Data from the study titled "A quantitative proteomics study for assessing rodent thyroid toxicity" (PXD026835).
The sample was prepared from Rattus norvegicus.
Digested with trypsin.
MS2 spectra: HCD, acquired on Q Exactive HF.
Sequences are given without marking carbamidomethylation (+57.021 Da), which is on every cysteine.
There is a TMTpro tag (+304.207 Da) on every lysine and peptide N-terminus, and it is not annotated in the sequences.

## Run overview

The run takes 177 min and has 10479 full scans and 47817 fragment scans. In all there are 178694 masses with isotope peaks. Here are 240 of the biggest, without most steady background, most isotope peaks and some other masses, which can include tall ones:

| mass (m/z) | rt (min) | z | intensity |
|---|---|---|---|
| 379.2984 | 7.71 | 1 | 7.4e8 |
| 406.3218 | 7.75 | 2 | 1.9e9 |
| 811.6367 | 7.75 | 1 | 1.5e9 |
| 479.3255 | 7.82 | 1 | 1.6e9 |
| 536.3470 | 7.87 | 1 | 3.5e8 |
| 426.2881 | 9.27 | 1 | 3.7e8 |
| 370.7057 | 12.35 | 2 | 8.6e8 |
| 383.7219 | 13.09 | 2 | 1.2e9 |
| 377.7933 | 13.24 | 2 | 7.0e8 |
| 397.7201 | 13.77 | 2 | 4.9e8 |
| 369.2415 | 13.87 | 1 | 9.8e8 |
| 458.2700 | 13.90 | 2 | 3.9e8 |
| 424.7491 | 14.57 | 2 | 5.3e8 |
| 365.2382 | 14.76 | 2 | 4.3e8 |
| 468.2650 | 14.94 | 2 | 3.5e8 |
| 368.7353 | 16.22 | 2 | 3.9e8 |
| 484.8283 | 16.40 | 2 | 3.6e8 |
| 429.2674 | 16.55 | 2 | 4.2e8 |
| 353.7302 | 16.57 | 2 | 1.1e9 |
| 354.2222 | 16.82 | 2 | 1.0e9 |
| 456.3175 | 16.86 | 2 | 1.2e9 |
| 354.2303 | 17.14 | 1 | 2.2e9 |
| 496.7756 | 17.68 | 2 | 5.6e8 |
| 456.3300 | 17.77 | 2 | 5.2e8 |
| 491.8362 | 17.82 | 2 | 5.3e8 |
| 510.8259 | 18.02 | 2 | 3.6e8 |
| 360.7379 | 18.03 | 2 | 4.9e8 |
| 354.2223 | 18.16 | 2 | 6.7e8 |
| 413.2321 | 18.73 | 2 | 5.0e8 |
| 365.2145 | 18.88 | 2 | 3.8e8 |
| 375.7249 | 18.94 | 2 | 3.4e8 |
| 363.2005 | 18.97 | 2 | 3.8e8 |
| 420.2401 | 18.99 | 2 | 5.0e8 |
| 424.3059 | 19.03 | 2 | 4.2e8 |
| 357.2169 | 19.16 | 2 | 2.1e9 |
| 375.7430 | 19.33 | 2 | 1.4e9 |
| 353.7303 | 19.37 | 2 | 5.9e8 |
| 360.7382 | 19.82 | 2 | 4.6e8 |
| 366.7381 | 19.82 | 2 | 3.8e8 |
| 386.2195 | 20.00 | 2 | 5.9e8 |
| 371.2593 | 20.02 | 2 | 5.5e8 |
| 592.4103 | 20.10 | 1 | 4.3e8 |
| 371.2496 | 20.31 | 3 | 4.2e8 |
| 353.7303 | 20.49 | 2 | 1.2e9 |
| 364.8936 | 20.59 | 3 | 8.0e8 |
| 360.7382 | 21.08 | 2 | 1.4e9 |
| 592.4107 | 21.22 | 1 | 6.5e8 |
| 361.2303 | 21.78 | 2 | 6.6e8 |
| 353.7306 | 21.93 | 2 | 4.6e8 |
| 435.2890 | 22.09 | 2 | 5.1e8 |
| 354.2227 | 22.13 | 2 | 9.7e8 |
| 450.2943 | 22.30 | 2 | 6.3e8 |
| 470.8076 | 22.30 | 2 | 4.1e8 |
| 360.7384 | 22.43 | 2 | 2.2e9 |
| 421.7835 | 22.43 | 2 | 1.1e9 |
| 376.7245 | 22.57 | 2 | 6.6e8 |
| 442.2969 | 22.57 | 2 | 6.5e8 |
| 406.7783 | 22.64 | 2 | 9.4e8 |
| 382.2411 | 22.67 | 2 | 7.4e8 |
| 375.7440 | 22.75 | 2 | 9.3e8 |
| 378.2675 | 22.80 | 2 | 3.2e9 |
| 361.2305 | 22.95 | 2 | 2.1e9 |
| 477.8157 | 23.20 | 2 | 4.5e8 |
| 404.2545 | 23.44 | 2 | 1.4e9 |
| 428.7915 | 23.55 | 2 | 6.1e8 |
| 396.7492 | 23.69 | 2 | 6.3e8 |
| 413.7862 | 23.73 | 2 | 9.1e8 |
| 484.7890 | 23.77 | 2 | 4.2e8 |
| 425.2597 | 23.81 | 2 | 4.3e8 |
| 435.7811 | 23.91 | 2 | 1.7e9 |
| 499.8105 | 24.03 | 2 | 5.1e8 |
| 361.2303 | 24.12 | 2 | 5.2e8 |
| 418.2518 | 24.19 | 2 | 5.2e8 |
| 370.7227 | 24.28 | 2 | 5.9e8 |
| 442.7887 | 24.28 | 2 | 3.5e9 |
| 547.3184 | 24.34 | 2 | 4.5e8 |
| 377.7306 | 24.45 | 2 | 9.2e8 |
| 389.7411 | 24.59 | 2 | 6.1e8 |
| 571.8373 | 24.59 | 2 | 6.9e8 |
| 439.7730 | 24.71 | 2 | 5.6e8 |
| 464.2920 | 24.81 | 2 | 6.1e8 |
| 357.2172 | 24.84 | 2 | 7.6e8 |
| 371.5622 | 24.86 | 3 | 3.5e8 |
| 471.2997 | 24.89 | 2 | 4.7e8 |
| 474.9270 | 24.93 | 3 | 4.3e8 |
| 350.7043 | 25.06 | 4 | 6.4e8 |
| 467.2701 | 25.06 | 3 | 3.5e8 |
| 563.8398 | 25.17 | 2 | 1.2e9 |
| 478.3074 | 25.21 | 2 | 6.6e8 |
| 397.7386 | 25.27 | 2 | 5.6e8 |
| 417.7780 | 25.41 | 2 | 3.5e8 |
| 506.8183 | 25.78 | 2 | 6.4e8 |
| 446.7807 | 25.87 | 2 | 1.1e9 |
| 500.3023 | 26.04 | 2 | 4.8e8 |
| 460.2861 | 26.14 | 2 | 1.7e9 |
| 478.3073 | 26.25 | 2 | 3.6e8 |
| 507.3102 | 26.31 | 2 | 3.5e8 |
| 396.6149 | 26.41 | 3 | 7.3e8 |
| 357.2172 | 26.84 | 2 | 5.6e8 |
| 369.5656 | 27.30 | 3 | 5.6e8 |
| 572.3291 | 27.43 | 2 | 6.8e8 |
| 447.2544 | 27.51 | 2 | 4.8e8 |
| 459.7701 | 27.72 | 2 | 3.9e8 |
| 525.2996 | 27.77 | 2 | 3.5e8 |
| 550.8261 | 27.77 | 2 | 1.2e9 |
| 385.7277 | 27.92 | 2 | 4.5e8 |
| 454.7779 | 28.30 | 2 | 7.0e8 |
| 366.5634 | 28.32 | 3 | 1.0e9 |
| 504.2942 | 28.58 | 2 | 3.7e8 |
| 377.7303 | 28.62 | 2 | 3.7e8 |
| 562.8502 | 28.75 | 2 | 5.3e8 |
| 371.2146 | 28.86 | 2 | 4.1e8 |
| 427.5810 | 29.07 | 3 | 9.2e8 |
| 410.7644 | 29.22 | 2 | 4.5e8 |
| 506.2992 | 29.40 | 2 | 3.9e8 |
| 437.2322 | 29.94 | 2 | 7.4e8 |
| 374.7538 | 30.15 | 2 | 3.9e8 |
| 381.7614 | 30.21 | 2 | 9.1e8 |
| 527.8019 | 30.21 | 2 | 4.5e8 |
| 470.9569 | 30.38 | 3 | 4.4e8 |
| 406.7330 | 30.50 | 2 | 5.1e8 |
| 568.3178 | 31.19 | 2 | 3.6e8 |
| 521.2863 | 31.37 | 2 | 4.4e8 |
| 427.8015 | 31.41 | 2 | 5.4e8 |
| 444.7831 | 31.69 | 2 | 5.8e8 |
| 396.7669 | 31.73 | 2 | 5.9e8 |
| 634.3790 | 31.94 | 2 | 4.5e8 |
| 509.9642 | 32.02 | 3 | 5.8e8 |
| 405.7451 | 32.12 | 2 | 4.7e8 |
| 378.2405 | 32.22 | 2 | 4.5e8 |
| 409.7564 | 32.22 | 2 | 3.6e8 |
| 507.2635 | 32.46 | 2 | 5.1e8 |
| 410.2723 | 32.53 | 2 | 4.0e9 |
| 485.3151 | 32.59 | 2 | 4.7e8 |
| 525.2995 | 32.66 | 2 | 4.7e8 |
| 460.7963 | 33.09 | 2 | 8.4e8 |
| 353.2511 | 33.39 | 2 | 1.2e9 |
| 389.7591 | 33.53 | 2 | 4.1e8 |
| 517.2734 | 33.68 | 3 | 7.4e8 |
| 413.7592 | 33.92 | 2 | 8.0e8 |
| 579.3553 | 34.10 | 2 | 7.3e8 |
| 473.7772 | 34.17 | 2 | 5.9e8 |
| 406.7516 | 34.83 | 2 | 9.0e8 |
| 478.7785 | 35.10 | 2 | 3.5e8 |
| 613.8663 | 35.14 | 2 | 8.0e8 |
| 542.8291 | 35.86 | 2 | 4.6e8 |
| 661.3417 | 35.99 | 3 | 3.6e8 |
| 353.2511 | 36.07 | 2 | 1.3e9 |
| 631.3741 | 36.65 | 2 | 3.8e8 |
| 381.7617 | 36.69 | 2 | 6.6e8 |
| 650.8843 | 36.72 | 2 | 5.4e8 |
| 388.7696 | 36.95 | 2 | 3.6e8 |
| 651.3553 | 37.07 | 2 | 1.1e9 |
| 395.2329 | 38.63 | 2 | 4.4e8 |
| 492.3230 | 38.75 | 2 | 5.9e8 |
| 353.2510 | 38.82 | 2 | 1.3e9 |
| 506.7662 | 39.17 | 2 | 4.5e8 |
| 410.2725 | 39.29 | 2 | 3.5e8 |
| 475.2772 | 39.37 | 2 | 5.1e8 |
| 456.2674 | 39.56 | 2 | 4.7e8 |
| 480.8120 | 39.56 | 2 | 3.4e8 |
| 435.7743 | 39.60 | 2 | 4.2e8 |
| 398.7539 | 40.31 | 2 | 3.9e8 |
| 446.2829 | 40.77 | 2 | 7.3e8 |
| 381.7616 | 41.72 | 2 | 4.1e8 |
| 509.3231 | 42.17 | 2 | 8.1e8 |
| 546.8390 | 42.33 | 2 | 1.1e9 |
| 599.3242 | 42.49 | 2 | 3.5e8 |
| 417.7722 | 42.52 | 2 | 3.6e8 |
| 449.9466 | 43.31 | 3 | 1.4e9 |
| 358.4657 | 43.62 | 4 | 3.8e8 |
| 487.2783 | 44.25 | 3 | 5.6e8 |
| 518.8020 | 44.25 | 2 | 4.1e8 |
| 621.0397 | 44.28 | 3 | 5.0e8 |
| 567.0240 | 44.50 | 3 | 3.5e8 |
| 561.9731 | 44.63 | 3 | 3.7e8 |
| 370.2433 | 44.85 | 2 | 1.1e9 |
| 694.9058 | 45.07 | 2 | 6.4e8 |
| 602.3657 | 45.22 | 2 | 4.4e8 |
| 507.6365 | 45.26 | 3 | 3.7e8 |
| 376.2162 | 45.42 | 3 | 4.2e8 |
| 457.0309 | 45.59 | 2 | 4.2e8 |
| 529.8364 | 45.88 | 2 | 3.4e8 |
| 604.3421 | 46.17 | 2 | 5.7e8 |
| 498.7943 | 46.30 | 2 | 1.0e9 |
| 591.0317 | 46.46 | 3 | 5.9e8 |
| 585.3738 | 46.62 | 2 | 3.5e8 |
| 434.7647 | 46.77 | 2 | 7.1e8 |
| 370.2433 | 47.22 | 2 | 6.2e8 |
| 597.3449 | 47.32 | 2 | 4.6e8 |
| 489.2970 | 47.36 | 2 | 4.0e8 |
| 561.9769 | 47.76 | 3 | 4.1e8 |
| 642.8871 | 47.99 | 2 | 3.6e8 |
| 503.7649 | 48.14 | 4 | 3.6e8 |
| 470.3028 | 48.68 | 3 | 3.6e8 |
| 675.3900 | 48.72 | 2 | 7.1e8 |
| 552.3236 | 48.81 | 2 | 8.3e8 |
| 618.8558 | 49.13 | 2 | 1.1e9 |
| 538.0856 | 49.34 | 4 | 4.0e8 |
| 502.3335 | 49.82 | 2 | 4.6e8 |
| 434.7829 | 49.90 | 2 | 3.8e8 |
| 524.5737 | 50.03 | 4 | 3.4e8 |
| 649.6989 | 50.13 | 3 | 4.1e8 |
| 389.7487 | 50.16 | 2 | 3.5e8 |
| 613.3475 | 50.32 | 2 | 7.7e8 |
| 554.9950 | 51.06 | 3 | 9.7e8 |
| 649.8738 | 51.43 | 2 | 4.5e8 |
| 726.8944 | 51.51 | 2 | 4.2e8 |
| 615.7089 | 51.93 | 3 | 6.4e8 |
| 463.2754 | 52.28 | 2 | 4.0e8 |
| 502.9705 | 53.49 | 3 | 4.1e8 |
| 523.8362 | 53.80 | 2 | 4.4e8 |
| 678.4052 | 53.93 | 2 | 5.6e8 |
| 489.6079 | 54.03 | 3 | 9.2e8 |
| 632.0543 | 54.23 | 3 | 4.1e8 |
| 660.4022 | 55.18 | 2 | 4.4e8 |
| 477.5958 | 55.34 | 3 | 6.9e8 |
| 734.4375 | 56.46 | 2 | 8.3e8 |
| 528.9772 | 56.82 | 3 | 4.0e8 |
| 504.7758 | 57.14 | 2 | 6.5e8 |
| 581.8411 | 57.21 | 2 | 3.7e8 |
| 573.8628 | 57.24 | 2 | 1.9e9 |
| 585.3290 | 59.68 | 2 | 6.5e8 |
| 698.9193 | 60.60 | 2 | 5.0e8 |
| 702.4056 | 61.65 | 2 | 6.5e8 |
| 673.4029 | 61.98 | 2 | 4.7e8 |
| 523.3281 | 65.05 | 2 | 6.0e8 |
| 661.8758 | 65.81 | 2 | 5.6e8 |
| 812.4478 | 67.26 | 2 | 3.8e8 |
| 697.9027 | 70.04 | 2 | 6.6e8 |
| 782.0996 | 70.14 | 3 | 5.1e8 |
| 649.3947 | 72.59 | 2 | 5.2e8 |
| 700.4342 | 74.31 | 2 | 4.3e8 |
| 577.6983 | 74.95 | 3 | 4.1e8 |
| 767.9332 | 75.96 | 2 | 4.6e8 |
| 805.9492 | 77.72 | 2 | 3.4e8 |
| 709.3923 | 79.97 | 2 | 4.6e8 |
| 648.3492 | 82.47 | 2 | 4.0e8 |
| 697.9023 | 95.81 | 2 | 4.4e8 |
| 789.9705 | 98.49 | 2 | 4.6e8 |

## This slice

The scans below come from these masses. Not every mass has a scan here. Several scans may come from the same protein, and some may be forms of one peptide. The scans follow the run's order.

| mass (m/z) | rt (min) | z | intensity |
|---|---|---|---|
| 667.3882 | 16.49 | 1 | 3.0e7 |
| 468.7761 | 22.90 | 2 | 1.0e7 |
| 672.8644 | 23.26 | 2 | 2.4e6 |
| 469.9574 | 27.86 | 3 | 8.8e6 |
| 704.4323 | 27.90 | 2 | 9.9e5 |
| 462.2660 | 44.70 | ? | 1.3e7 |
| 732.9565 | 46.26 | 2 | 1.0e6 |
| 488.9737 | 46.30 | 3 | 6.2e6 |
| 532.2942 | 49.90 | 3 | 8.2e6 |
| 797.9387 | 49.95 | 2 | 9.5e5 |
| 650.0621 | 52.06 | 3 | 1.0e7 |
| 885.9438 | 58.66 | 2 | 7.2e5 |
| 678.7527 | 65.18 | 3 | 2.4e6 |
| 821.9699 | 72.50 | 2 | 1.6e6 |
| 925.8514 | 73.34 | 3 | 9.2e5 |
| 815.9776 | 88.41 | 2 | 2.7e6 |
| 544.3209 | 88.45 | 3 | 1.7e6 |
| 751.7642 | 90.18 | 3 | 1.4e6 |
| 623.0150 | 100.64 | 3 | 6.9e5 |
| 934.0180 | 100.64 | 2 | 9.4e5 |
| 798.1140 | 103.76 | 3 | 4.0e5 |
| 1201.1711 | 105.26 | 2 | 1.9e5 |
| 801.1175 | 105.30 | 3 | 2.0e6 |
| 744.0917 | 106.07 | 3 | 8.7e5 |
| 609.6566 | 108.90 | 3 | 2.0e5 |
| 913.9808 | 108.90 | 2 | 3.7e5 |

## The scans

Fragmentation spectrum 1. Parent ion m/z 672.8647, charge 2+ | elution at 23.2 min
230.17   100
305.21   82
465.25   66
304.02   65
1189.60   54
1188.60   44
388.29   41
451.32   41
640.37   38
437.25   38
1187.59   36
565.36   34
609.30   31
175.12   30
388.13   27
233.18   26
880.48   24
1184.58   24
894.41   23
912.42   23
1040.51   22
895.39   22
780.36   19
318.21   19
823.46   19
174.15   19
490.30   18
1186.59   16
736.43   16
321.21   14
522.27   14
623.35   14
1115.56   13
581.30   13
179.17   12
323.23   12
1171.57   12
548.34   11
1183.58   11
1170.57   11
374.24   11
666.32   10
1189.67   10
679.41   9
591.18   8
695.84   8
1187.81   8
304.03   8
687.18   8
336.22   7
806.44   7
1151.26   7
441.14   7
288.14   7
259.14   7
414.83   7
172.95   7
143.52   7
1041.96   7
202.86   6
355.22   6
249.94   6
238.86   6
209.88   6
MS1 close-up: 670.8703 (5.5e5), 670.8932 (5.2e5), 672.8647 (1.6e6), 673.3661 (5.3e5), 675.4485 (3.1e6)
Rank 1: CGSGNNK
ID confidence: 99%
Close rivals: none
Source protein: 26S proteasome non-ATPase regulatory subunit 1 (Psmd1, O88761)
Annotation: cleaved tag = 305.21 | a1 = 437.25 | y1 = 451.32 | b1 = 465.25 | b2 = 522.27 | y2-NH3 = 548.34 | y2 = 565.36 | a3 = 581.30 | b3 = 609.30 | b4 = 666.32 | y3 = 679.41 | y4 = 736.43 | b5 = 780.36 | y5-NH3 = 806.44 | y5 = 823.46 | y6 = 880.48 | b6 = 894.41

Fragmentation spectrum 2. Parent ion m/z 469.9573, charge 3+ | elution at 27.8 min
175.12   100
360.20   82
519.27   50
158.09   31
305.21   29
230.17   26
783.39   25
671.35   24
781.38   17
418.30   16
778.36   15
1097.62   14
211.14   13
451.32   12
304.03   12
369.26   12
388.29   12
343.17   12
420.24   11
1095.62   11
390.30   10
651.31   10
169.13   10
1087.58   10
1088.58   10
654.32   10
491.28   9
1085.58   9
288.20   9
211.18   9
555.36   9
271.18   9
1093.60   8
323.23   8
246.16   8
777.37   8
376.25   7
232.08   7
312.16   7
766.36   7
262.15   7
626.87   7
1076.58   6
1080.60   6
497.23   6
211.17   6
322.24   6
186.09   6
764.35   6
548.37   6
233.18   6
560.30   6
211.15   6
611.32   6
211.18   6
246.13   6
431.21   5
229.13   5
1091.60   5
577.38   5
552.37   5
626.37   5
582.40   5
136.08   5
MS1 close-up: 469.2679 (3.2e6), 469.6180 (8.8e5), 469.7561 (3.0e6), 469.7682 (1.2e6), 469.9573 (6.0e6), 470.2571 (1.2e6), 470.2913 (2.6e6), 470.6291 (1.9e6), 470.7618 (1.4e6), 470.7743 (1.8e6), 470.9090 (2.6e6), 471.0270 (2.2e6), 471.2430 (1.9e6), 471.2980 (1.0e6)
Rank 1: KPVDNAR
ID confidence: 95%
Close rivals: none
Source protein: Filamin B (Flnb, A0A0G2JXT8)
Annotation: y1-NH3 = 158.09 | y1 = 175.12 | y2-NH3 = 229.13 | y2 = 246.16 | cleaved tag = 305.21 | internal PVD = 312.16 | y3-NH3 = 343.17 | y3 = 360.20 | b1++ = 369.26 | internal PVDNA = 497.23 | y6-NH3 = 654.32 | y6 = 671.35

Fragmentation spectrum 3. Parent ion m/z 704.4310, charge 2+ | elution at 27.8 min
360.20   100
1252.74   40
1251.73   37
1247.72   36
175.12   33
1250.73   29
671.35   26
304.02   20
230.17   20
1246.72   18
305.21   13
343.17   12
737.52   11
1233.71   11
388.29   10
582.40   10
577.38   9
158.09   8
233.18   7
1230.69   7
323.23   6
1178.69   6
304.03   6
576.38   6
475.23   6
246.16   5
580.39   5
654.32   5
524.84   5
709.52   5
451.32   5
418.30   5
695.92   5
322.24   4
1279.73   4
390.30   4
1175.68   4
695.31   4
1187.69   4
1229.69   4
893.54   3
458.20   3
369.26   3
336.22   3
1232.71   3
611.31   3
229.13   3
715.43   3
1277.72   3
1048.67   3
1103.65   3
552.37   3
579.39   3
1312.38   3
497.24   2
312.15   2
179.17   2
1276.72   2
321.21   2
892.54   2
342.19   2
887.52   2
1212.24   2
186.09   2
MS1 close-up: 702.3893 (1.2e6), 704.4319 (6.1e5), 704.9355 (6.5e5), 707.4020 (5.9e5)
The same neutral mass as scan 2, at another charge and at about the same time. The peaks in common include scan 2's y1, y2, y3 and y6.
Rank 1: KPVDNAR
ID confidence: 98%
Close rivals: none
Source protein: Filamin B (Flnb, A0A0G2JXT8)
Annotation: y1-NH3 = 158.09 | y1 = 175.12 | y2-NH3 = 229.13 | y2 = 246.16 | cleaved tag = 305.21 | internal PVD = 312.15 | y3-H2O = 342.19 | y3-NH3 = 343.17 | y3 = 360.20 | y4-NH3 = 458.20 | y4 = 475.23 | internal PVDNA = 497.24 | b4++ = 524.84 | y6-NH3 = 654.32 | y6 = 671.35 | prec-NH3++ = 695.92 | a1 = 709.52 | b1 = 737.52 | b4 = 1048.67

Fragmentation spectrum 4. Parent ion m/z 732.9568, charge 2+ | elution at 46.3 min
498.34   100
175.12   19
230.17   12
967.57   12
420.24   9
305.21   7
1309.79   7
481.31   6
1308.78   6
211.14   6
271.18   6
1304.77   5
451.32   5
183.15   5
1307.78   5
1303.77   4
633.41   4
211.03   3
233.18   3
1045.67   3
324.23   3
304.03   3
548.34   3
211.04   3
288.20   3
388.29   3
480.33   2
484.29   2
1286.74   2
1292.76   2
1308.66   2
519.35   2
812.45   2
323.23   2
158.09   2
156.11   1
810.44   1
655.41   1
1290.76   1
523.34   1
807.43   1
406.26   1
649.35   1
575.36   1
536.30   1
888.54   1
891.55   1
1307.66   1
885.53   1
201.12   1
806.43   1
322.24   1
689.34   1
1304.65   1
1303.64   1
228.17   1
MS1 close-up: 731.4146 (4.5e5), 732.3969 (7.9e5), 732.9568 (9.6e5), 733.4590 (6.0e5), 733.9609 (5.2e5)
Rank 1: DKDPILR
ID confidence: 95%
Close rivals: none
Source protein: 26S proteasome non-ATPase regulatory subunit 1 (Psmd1, O88761)
Annotation: y1-NH3 = 158.09 | y1 = 175.12 | internal PI-CO = 183.15 | internal PI = 211.14 | y2-NH3 = 271.18 | y2 = 288.20 | cleaved tag = 305.21 | internal PIL = 324.23 | b1 = 420.24 | y4-H2O = 480.33 | y4-NH3 = 481.31 | y4 = 498.34 | y6++ = 523.34 | internal KD = 548.34 | b3 = 967.57 | y6 = 1045.67

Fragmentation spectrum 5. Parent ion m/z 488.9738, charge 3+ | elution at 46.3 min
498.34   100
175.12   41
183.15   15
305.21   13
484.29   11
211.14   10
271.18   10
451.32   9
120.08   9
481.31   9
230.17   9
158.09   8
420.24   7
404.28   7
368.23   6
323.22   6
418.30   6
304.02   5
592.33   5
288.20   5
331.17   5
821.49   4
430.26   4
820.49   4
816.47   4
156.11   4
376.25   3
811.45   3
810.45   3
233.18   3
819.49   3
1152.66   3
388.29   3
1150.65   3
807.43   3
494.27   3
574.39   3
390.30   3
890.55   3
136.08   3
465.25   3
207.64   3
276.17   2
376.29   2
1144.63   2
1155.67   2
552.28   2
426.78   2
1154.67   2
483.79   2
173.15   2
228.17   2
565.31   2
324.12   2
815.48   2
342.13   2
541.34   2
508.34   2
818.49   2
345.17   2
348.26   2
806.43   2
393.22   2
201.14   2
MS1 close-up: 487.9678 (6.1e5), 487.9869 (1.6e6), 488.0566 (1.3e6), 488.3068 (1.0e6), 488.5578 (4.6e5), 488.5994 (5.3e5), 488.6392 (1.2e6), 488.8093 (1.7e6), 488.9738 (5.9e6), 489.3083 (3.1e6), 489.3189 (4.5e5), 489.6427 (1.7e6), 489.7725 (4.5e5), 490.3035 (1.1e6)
The same neutral mass as scan 4, at another charge and at about the same time. The peaks in common include scan 4's b1, y1, y2 and y4.
Rank 1: DKDPILR
ID confidence: 98%
Close rivals: none
Source protein: 26S proteasome non-ATPase regulatory subunit 1 (Psmd1, O88761)
Annotation: y1-NH3 = 158.09 | y1 = 175.12 | internal PI-CO = 183.15 | internal PI = 211.14 | y2-NH3 = 271.18 | y2 = 288.20 | cleaved tag = 305.21 | b1 = 420.24 | b2++ = 426.78 | y4-NH3 = 481.31 | b3++ = 484.29 | y4 = 498.34

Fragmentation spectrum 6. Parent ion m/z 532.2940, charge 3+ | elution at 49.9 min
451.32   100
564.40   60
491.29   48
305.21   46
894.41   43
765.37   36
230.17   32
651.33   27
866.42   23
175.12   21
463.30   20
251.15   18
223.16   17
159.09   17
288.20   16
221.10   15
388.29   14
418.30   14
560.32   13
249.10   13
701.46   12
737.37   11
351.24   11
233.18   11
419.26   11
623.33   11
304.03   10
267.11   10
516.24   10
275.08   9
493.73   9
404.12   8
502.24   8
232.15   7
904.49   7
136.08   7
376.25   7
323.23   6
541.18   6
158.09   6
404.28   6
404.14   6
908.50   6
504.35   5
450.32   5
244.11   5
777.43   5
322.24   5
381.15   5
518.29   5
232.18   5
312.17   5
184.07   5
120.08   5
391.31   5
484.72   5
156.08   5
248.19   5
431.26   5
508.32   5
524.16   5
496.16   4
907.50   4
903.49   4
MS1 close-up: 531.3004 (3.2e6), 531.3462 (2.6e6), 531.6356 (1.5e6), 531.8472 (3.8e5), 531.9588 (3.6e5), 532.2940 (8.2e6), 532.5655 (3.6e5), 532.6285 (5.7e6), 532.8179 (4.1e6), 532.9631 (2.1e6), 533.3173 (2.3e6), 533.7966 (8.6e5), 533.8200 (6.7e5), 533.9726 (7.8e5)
Rank 1: WCNEHLK
ID confidence: 99%
Close rivals: none
Source protein: Filamin B (Flnb, A0A0G2JXT8)
Annotation: Imm-W = 159.09 | internal HL-CO = 223.16 | internal EH-H2O = 249.10 | internal HL = 251.15 | internal EH = 267.11 | internal CN = 275.08 | cleaved tag = 305.21 | y3++ = 351.24 | internal NEH = 381.15 | internal CNE = 404.12 | y1 = 451.32 | a1 = 463.30 | b1 = 491.29 | b5++ = 516.24 | internal CNEH = 541.18 | y2 = 564.40 | a2 = 623.33 | b2 = 651.33 | y3 = 701.46 | a3 = 737.37 | b3 = 765.37 | a4 = 866.42 | b4 = 894.41

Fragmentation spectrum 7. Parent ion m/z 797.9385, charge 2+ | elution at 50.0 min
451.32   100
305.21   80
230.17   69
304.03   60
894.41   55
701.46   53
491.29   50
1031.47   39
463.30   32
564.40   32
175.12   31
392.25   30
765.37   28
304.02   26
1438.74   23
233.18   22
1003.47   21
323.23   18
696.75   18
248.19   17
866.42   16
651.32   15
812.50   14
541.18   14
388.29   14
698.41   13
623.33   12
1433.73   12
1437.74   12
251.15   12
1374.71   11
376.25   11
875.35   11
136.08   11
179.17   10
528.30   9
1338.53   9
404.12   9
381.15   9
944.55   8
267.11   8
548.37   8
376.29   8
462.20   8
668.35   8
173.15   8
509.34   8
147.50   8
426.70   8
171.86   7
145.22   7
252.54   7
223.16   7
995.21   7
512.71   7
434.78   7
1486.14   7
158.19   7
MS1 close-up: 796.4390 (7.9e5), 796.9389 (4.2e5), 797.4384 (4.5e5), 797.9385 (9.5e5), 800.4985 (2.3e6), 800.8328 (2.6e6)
The same neutral mass as scan 6, at another charge and at about the same time. The peaks in common include scan 6's b1, b2, b3, b4, y1, y2 and y3.
Rank 1: WCNEHLK
ID confidence: 99%
Close rivals: none
Source protein: Filamin B (Flnb, A0A0G2JXT8)
Annotation: cleaved tag = 305.21 | internal NEH = 381.15 | internal CNE = 404.12 | y1 = 451.32 | a1 = 463.30 | b1 = 491.29 | internal CNEH = 541.18 | y2 = 564.40 | a2 = 623.33 | b2 = 651.32 | y3 = 701.46 | b3 = 765.37 | y4-H2O = 812.50 | a4 = 866.42 | b4 = 894.41 | y5 = 944.55 | a5 = 1003.47 | b5 = 1031.47

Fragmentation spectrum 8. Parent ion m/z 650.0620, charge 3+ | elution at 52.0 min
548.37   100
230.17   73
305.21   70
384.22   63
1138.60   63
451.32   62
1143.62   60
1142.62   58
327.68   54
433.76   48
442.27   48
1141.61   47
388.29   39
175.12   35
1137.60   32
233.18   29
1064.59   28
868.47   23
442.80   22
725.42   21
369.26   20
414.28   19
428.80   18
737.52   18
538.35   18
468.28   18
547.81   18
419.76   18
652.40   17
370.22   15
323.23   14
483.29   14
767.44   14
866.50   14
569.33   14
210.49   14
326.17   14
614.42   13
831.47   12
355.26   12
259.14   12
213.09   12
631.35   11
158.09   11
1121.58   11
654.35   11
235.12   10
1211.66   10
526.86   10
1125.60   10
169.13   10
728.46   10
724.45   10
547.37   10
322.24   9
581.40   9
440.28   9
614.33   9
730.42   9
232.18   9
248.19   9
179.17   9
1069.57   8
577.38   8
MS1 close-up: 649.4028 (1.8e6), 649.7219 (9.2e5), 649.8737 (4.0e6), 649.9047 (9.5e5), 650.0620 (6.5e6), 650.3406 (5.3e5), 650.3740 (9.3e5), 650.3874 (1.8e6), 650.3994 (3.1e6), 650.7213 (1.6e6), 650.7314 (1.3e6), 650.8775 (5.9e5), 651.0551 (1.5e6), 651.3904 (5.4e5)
Rank 1: KFPVSENSK
ID confidence: 90%
Close rivals: none
Source protein: Nicotinamide phosphoribosyltransferase (Nampt, Q80Z29)
Annotation: cleaved tag = 305.21 | b1++ = 369.26 | b2++ = 442.80 | y1 = 451.32 | y2 = 538.35 | y3 = 652.40 | b1 = 737.52 | y5 = 868.47 | y7 = 1064.59 | y8 = 1211.66

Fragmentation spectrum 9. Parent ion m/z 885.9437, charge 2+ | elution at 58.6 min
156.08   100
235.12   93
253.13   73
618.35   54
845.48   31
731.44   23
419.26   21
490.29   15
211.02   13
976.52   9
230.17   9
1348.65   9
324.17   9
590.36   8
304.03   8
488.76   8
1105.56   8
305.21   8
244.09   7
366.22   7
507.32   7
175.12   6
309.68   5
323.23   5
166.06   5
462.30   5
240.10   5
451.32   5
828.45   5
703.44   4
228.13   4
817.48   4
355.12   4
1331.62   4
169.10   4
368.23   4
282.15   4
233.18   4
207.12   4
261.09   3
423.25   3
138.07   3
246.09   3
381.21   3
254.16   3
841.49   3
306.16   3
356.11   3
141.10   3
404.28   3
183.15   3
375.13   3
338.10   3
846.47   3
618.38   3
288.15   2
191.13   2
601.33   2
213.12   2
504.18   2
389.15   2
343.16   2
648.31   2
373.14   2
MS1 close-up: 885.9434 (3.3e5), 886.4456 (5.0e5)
Rank 1: NAQLNMEQDVAPH
ID confidence: 99%
Close rivals: none
Source protein: Nicotinamide phosphoribosyltransferase (Nampt, Q80Z29)
Annotation: y1-H2O = 138.07 | internal AP-CO = 141.10 | y1 = 156.08 | internal AP = 169.10 | internal LN = 228.13 | y2-H2O = 235.12 | internal QD = 244.09 | internal NM = 246.09 | y2 = 253.13 | internal ME = 261.09 | cleaved tag = 305.21 | y3-H2O = 306.16 | y3 = 324.17 | internal QDV = 343.16 | internal EQD-H2O = 355.12 | internal EQD = 373.14 | internal NME = 375.13 | internal MEQ = 389.15 | b1 = 419.26 | a2 = 462.30 | b2 = 490.29 | internal MEQD = 504.18 | a3 = 590.36 | b3-NH3 = 601.33 | b3 = 618.35 | y6-H2O = 648.31 | a4 = 703.44 | b4 = 731.44 | a5 = 817.48 | b5-NH3 = 828.45 | b5 = 845.48 | b6 = 976.52 | b7 = 1105.56 | b9-NH3 = 1331.62 | b9 = 1348.65

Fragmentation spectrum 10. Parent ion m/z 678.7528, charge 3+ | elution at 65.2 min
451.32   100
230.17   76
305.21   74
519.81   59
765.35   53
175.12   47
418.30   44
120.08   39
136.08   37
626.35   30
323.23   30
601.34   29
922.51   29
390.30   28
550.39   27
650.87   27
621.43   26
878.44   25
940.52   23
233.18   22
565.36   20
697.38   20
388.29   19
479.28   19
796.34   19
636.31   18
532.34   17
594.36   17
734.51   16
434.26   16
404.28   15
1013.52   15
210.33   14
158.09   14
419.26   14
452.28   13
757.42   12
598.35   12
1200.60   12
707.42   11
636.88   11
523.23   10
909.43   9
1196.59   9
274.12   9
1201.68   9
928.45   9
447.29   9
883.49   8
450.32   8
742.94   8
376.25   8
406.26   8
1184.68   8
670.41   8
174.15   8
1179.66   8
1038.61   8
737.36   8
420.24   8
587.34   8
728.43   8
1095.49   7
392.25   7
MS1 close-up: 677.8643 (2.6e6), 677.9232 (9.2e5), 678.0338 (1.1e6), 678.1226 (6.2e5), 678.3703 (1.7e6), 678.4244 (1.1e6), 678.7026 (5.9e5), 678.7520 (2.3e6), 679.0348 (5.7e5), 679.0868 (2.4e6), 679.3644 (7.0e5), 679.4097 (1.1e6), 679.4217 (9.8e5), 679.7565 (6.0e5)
Rank 1: EKGDYVLAVK
ID confidence: 99%
Close rivals: none
Source protein: Filamin B (Flnb, A0A0G2JXT8)
Annotation: Imm-Y = 136.08 | cleaved tag = 305.21 | a1 = 406.26 | b1 = 434.26 | y1 = 451.32 | b4++ = 519.81 | y2 = 550.39 | b5++ = 601.34 | y3 = 621.43 | b6++ = 650.87 | b7++ = 707.42 | y4 = 734.51 | b8++ = 742.94 | b4 = 1038.61 | b5 = 1201.68

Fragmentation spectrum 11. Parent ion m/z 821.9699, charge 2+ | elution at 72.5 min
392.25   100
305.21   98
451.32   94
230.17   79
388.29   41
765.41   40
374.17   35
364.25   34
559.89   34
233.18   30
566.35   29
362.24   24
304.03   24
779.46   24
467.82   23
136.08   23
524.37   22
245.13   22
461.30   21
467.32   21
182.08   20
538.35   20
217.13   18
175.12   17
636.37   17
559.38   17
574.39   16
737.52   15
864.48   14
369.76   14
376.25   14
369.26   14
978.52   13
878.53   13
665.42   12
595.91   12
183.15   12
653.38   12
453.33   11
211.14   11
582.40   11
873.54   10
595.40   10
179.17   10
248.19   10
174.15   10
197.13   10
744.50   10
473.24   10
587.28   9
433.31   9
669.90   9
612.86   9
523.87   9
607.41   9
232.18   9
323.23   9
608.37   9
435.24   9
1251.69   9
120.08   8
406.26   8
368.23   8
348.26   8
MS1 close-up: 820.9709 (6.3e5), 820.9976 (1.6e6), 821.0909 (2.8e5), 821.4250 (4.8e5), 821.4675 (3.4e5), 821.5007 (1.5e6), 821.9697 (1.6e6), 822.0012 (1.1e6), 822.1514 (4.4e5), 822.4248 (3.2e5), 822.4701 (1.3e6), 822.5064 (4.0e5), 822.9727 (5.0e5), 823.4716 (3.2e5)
Rank 1: SPFEVNVDK
ID confidence: 99%
Close rivals: none
Source protein: Filamin B (Flnb, A0A0G2JXT8)
Annotation: Imm-F = 120.08 | cleaved tag = 305.21 | a1 = 364.25 | internal PFE = 374.17 | b1 = 392.25 | y1-H2O = 433.31 | y1 = 451.32 | a2 = 461.30 | internal PFEV = 473.24 | y2 = 566.35 | internal PFEVN = 587.28 | a3 = 608.37 | b3 = 636.37 | y3 = 665.42 | b4 = 765.41 | y4 = 779.46 | b5 = 864.48 | y5 = 878.53 | b6 = 978.52 | y8 = 1251.69

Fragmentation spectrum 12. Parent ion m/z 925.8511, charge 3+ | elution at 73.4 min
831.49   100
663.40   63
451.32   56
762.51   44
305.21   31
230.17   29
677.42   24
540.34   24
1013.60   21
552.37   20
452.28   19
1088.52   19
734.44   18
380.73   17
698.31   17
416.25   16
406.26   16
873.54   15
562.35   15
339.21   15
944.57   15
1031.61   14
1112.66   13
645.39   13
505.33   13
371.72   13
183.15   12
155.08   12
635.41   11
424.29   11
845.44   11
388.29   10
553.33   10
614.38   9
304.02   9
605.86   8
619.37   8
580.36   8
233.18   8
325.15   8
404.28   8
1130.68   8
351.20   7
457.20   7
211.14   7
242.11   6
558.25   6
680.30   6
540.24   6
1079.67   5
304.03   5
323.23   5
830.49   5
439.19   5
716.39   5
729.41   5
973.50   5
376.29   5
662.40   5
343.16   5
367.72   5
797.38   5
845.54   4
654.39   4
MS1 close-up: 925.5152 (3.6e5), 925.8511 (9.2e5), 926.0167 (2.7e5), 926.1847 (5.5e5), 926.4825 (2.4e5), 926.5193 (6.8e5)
Rank 1: TVGTPIASVPGSTNTGTVPGPEK
ID confidence: 95%
Close rivals: none
Source protein: 26S proteasome non-ATPase regulatory subunit 1 (Psmd1, O88761)
Annotation: internal PG = 155.08 | internal PI-CO = 183.15 | internal PI = 211.14 | internal PGS = 242.11 | cleaved tag = 305.21 | y3++ = 339.21 | internal PGST = 343.16 | internal VPGP = 351.20 | y4++ = 367.72 | b1 = 406.26 | y5++ = 416.25 | y1 = 451.32 | internal PGSTN = 457.20 | b2 = 505.33 | internal PGSTNT = 558.25 | b3 = 562.35 | y2 = 580.36 | a4 = 635.41 | b4-H2O = 645.39 | b4 = 663.40 | y3 = 677.42 | y4 = 734.44 | y5 = 831.49 | a6 = 845.54 | b6 = 873.54 | b7 = 944.57 | b8-H2O = 1013.60 | b8 = 1031.61 | b9-H2O = 1112.66 | b9 = 1130.68

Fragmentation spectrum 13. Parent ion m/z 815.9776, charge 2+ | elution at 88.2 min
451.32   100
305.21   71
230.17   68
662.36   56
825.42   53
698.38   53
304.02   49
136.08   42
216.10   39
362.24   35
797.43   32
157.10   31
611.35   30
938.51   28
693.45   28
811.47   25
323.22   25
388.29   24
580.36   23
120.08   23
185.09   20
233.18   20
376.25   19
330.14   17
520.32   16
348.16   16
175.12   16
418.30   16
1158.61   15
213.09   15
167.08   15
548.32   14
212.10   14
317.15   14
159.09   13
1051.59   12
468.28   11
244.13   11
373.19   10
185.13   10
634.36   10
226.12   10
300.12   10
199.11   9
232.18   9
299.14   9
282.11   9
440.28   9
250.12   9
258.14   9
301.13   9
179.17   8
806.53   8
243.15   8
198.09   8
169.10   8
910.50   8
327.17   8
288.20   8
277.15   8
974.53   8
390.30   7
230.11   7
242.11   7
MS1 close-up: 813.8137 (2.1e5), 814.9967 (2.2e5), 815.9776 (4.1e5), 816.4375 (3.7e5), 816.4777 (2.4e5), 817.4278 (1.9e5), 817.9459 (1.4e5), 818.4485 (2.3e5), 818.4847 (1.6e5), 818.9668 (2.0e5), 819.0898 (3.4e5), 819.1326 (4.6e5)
Rank 1: GWNYILEK
ID confidence: 99%
Close rivals: none
Source protein: Nicotinamide phosphoribosyltransferase (Nampt, Q80Z29)
Annotation: Imm-Y = 136.08 | Imm-W = 159.09 | cleaved tag = 305.21 | b1 = 362.24 | y1 = 451.32 | a2 = 520.32 | b2 = 548.32 | y2 = 580.36 | a3 = 634.36 | b3 = 662.36 | y3 = 693.45 | a4 = 797.43 | y4 = 806.53 | b4 = 825.42 | b5 = 938.51 | b6 = 1051.59

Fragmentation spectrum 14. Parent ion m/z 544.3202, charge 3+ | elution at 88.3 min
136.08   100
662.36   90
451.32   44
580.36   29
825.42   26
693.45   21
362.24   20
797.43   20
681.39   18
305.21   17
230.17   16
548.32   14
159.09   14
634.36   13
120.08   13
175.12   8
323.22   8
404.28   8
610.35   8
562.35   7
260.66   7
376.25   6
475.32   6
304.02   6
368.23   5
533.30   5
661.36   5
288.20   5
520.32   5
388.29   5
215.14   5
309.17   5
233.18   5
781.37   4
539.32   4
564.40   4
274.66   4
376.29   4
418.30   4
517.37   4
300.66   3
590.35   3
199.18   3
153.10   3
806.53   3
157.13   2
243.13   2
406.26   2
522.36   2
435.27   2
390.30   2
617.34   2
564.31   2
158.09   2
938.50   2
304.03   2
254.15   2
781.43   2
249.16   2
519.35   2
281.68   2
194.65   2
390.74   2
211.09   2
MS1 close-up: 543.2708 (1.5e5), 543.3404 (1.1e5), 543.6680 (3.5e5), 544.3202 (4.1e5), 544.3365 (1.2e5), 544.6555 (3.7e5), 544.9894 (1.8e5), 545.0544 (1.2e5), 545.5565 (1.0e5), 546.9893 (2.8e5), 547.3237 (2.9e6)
The same neutral mass as scan 13, at another charge and at about the same time. Recurring here: that scan's b2, b3, b4, b5, y1, y2, y3 and y4.
Rank 1: GWNYILEK
ID confidence: 99%
Close rivals: none
Source protein: Nicotinamide phosphoribosyltransferase (Nampt, Q80Z29)
Annotation: Imm-Y = 136.08 | Imm-W = 159.09 | internal LE-CO = 215.14 | internal LE = 243.13 | y2-H2O++ = 281.68 | cleaved tag = 305.21 | b1 = 362.24 | y1 = 451.32 | a2 = 520.32 | b2 = 548.32 | y2-H2O = 562.35 | y2 = 580.36 | a3 = 634.36 | b3 = 662.36 | y3 = 693.45 | a4 = 797.43 | y4 = 806.53 | b4 = 825.42 | b5 = 938.50

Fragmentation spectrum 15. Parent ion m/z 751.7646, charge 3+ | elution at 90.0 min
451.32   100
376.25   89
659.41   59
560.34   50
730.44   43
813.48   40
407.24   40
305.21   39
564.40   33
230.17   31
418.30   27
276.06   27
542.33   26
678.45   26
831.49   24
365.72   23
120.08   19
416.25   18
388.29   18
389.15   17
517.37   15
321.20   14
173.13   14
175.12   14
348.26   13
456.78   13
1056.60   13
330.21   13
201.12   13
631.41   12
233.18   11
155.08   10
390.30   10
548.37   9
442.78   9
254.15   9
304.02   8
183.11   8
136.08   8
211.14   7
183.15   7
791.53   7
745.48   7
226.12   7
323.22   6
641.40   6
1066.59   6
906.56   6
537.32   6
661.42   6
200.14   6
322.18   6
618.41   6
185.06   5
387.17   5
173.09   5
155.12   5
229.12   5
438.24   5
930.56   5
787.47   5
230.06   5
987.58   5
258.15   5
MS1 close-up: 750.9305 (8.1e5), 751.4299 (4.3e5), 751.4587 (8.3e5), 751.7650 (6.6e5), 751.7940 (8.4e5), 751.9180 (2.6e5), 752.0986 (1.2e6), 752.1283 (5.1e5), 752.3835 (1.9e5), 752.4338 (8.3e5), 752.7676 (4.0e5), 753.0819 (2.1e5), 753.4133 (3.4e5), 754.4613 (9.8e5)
Rank 1: APSVATVGSICDLNLK
ID confidence: 99%
Close rivals: none
Source protein: Filamin B (Flnb, A0A0G2JXT8)
Annotation: internal AT-H2O = 155.08 | internal AT = 173.09 | internal TV-CO = 173.13 | internal TV-H2O = 183.11 | internal TV = 201.12 | internal DL = 229.12 | internal SVA = 258.15 | internal CD = 276.06 | cleaved tag = 305.21 | a1 = 348.26 | b1 = 376.25 | internal ICD = 389.15 | y1 = 451.32 | b3-H2O = 542.33 | b3 = 560.34 | y2 = 564.40 | a4 = 631.41 | b4-H2O = 641.40 | b4 = 659.41 | y3-NH3 = 661.42 | y3 = 678.45 | b5 = 730.44 | y4 = 791.53 | b6-H2O = 813.48 | b6 = 831.49 | y5 = 906.56 | b7 = 930.56 | b8 = 987.58 | b9-H2O = 1056.60 | y6 = 1066.59

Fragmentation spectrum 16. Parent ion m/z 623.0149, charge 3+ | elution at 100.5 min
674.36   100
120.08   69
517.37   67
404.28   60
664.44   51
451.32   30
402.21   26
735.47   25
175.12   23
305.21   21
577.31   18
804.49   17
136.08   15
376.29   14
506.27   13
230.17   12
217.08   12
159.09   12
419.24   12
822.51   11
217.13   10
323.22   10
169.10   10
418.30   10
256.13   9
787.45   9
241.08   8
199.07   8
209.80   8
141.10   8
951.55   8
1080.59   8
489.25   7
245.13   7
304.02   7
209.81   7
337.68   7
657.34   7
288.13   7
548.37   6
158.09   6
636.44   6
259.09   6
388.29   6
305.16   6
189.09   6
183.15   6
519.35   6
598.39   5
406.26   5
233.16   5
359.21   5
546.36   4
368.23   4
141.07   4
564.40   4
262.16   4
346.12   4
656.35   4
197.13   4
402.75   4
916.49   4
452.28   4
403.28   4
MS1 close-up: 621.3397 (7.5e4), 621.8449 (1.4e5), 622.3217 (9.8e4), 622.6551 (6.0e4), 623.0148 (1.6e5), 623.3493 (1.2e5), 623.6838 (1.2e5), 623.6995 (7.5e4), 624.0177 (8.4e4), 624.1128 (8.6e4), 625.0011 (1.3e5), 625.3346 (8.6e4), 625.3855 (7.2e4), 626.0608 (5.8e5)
Rank 1: VLFASEEIPASPFR
ID confidence: 99%
Close rivals: none
Source protein: Filamin B (Flnb, A0A0G2JXT8)
Annotation: Imm-F = 120.08 | internal PA-CO = 141.10 | y1-NH3 = 158.09 | internal PA = 169.10 | y1 = 175.12 | internal SE-CO = 189.09 | internal SE-H2O = 199.07 | internal SE = 217.08 | internal EE-H2O = 241.08 | y4-NH3++ = 245.13 | internal PAS = 256.13 | internal EE = 259.09 | y2-NH3 = 305.16 | cleaved tag = 305.21 | y6++ = 337.68 | internal SEE = 346.12 | a1 = 376.29 | y3-NH3 = 402.21 | b1 = 404.28 | y3 = 419.24 | y4-NH3 = 489.25 | y4 = 506.27 | b2 = 517.37 | y5 = 577.31 | a3 = 636.44 | y6-H2O = 656.35 | y6-NH3 = 657.34 | b3 = 664.44 | y6 = 674.36 | b4 = 735.47 | y7 = 787.45 | b5-H2O = 804.49 | b5 = 822.51 | y8 = 916.49 | b6 = 951.55 | b7 = 1080.59

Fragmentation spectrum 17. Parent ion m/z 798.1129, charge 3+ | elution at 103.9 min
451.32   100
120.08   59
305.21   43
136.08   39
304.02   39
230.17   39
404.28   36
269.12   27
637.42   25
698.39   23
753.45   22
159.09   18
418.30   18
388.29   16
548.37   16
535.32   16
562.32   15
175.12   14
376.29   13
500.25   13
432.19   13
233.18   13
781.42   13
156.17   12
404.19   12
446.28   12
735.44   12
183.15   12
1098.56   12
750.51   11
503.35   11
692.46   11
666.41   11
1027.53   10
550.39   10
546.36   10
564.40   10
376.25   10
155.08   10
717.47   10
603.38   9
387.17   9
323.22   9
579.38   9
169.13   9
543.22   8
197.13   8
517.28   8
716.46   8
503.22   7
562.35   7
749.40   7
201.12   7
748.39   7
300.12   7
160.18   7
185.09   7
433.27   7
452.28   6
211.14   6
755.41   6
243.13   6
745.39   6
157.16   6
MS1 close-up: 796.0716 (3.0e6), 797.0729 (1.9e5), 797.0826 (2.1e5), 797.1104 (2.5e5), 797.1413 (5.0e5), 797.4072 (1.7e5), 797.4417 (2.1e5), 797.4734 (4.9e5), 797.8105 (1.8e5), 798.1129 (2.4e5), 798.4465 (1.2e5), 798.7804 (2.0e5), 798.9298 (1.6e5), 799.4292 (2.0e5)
Rank 1: VMYTPMAPGNYLISVK
ID confidence: 95%
Close rivals: none
Source protein: Filamin B (Flnb, A0A0G2JXT8)
Annotation: Imm-Y = 136.08 | internal PGN = 269.12 | cleaved tag = 305.21 | a1 = 376.29 | b1 = 404.28 | internal PGNY = 432.19 | y1 = 451.32 | b2 = 535.32 | y2 = 550.39 | y3 = 637.42 | b3 = 698.39 | y4 = 750.51 | b4-H2O = 781.42 | b6 = 1027.53 | b7 = 1098.56

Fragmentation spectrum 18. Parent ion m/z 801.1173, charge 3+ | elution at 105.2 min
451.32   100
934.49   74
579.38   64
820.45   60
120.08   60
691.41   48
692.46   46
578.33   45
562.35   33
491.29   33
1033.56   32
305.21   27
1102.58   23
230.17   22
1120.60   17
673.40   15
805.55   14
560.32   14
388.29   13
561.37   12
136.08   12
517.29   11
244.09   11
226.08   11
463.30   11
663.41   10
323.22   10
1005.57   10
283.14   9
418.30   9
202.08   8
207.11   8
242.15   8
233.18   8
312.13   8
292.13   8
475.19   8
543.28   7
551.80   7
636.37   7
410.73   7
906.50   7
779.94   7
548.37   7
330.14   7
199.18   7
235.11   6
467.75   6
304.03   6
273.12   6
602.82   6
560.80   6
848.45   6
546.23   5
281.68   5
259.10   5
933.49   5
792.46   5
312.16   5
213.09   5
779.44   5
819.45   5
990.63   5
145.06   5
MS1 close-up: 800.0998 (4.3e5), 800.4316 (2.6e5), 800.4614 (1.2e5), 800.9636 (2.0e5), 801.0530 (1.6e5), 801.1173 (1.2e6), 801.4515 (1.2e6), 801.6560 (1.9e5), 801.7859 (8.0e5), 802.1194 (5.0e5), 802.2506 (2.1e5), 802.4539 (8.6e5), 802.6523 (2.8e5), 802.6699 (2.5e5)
Rank 1: WSIENVSFGSGGALLQK
ID confidence: 99%
Close rivals: none
Source protein: Nicotinamide phosphoribosyltransferase (Nampt, Q80Z29)
Annotation: Imm-F = 120.08 | internal GS = 145.06 | internal GSG = 202.08 | internal SF-CO = 207.11 | internal EN-H2O = 226.08 | internal SF = 235.11 | internal LQ = 242.15 | internal EN = 244.09 | internal GSGG = 259.10 | internal SGGA = 273.12 | y2-NH3++ = 281.68 | internal SFG = 292.13 | cleaved tag = 305.21 | y1 = 451.32 | a1 = 463.30 | b1 = 491.29 | b2-H2O = 560.32 | y2-H2O = 561.37 | y2-NH3 = 562.35 | b2 = 578.33 | y2 = 579.38 | a3 = 663.41 | b3-H2O = 673.40 | b3 = 691.41 | y3 = 692.46 | a4 = 792.46 | y4 = 805.55 | b4 = 820.45 | a5 = 906.50 | b5 = 934.49 | y7 = 990.63 | a6 = 1005.57 | b6 = 1033.56 | b7-H2O = 1102.58 | b7 = 1120.60

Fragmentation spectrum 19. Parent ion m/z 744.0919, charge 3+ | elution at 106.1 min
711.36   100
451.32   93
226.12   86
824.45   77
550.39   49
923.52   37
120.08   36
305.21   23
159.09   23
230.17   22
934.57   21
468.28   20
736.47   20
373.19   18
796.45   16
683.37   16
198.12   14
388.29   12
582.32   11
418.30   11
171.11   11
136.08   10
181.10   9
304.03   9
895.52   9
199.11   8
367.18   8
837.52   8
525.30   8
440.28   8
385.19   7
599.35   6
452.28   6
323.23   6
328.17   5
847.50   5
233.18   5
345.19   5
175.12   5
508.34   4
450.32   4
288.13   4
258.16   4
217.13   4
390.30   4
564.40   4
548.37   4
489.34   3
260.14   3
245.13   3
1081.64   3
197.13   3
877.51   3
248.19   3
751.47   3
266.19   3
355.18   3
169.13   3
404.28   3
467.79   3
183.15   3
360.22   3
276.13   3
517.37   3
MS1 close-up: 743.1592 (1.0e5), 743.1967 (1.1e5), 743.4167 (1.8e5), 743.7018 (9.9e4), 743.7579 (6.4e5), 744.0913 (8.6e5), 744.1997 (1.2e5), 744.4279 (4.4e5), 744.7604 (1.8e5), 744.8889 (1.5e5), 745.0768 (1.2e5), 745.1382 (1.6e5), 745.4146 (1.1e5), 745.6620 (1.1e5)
Rank 1: YGGELVPQFPTWVK as its M+1 isotope
ID confidence: 99%
Close rivals: none
Source protein: Filamin B (Flnb, A0A0G2JXT8)
Annotation: Imm-F = 120.08 | Imm-Y = 136.08 | Imm-W = 159.09 | internal VP-CO = 169.13 | internal PT-CO = 171.11 | internal PT-H2O = 181.10 | internal VP = 197.13 | internal PQ-CO = 198.12 | internal PT = 199.11 | internal FP-CO = 217.13 | internal PQ = 226.12 | internal FP = 245.13 | internal TW-CO = 260.14 | internal QF = 276.13 | internal TW = 288.13 | cleaved tag = 305.21 | y3-NH3++ = 360.22 | internal PTW-H2O = 367.18 | internal PQF = 373.19 | internal PTW = 385.19 | a1 = 440.28 | y1 = 451.32 | y5++ = 467.79 | b1 = 468.28 | b2 = 525.30 | y2 = 550.39 | b3 = 582.32 | a4 = 683.37 | b4 = 711.36 | y3 = 736.47 | a5 = 796.45 | b5 = 824.45 | y4 = 837.52 | a6 = 895.52 | b6 = 923.52 | y5 = 934.57 | y6 = 1081.64

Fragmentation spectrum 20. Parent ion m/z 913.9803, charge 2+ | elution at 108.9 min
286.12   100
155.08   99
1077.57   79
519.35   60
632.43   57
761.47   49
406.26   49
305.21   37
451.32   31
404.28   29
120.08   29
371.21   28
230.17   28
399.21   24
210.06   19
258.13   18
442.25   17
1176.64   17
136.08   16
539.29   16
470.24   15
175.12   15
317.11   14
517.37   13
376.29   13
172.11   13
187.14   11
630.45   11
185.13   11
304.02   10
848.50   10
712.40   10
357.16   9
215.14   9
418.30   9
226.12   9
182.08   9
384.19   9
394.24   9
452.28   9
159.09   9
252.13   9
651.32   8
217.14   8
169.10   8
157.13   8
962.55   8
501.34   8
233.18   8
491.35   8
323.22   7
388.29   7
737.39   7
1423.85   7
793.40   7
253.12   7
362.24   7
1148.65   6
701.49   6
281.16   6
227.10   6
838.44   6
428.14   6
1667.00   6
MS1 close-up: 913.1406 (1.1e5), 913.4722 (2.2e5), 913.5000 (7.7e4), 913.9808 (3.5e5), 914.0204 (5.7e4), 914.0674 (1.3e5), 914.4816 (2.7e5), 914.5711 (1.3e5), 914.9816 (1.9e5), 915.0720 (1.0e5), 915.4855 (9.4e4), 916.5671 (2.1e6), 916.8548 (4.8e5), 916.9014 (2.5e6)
Rank 1: TILESNDVPGMLAY
ID confidence: 99%
Close rivals: none
Source protein: 26S proteasome non-ATPase regulatory subunit 1 (Psmd1, O88761)
Annotation: Imm-Y = 136.08 | y1 = 182.08 | y2 = 253.12 | internal PGM = 286.12 | cleaved tag = 305.21 | internal SND = 317.11 | internal PGML = 399.21 | b1 = 406.26 | internal PGMLA = 470.24 | a2 = 491.35 | b2-H2O = 501.34 | b2 = 519.35 | b3 = 632.43 | y6 = 651.32 | b4 = 761.47 | b5 = 848.50 | b6 = 962.55 | b7 = 1077.57 | a8 = 1148.65 | b8 = 1176.64

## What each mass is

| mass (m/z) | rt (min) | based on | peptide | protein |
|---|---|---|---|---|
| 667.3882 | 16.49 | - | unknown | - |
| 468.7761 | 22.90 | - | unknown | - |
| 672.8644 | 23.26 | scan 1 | CGSGNNK | Psmd1 |
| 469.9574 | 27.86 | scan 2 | KPVDNAR | Flnb |
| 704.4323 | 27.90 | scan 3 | KPVDNAR | Flnb |
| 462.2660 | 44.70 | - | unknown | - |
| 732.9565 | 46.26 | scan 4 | DKDPILR | Psmd1 |
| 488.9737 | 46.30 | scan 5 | DKDPILR | Psmd1 |
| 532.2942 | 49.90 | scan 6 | WCNEHLK | Flnb |
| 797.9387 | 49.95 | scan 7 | WCNEHLK | Flnb |
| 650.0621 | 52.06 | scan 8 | KFPVSENSK | Nampt |
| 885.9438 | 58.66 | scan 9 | NAQLNMEQDVAPH | Nampt |
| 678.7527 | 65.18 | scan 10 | EKGDYVLAVK | Flnb |
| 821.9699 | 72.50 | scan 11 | SPFEVNVDK | Flnb |
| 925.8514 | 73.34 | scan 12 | TVGTPIASVPGSTNTGTVPGPEK | Psmd1 |
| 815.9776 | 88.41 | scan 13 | GWNYILEK | Nampt |
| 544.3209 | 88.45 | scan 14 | GWNYILEK | Nampt |
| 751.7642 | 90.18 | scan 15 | APSVATVGSICDLNLK | Flnb |
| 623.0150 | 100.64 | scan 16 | VLFASEEIPASPFR | Flnb |
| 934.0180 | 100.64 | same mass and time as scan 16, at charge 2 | VLFASEEIPASPFR | Flnb |
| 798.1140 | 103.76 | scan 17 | VMYTPMAPGNYLISVK | Flnb |
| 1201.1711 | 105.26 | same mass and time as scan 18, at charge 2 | WSIENVSFGSGGALLQK | Nampt |
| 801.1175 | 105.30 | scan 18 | WSIENVSFGSGGALLQK | Nampt |
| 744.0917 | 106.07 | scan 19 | YGGELVPQFPTWVK as its M+1 isotope | Flnb |
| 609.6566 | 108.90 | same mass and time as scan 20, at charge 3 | TILESNDVPGMLAY | Psmd1 |
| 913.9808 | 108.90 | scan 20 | TILESNDVPGMLAY | Psmd1 |

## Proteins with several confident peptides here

- Scans 1, 4, 5, 12 and 20: 4 peptides of 26S proteasome non-ATPase regulatory subunit 1 (Psmd1, O88761). These scans cover residues 166-179, 270-292, 573-579 and 591-597 of its 953 residues.
- Scans 2, 3, 6, 7, 10, 11, 15, 16, 17 and 19: 8 peptides of Filamin B (Flnb, A0A0G2JXT8). These scans cover residues 25-31, 193-199, 341-349, 823-836, 1208-1221, 2105-2120, 2440-2455 and 2577-2586 of its 2602 residues.
- Scans 8, 9, 13, 14 and 18: 4 peptides of Nicotinamide phosphoribosyltransferase (Nampt, Q80Z29). These scans cover residues 100-107, 331-339, 373-389 and 479-491 of its 491 residues.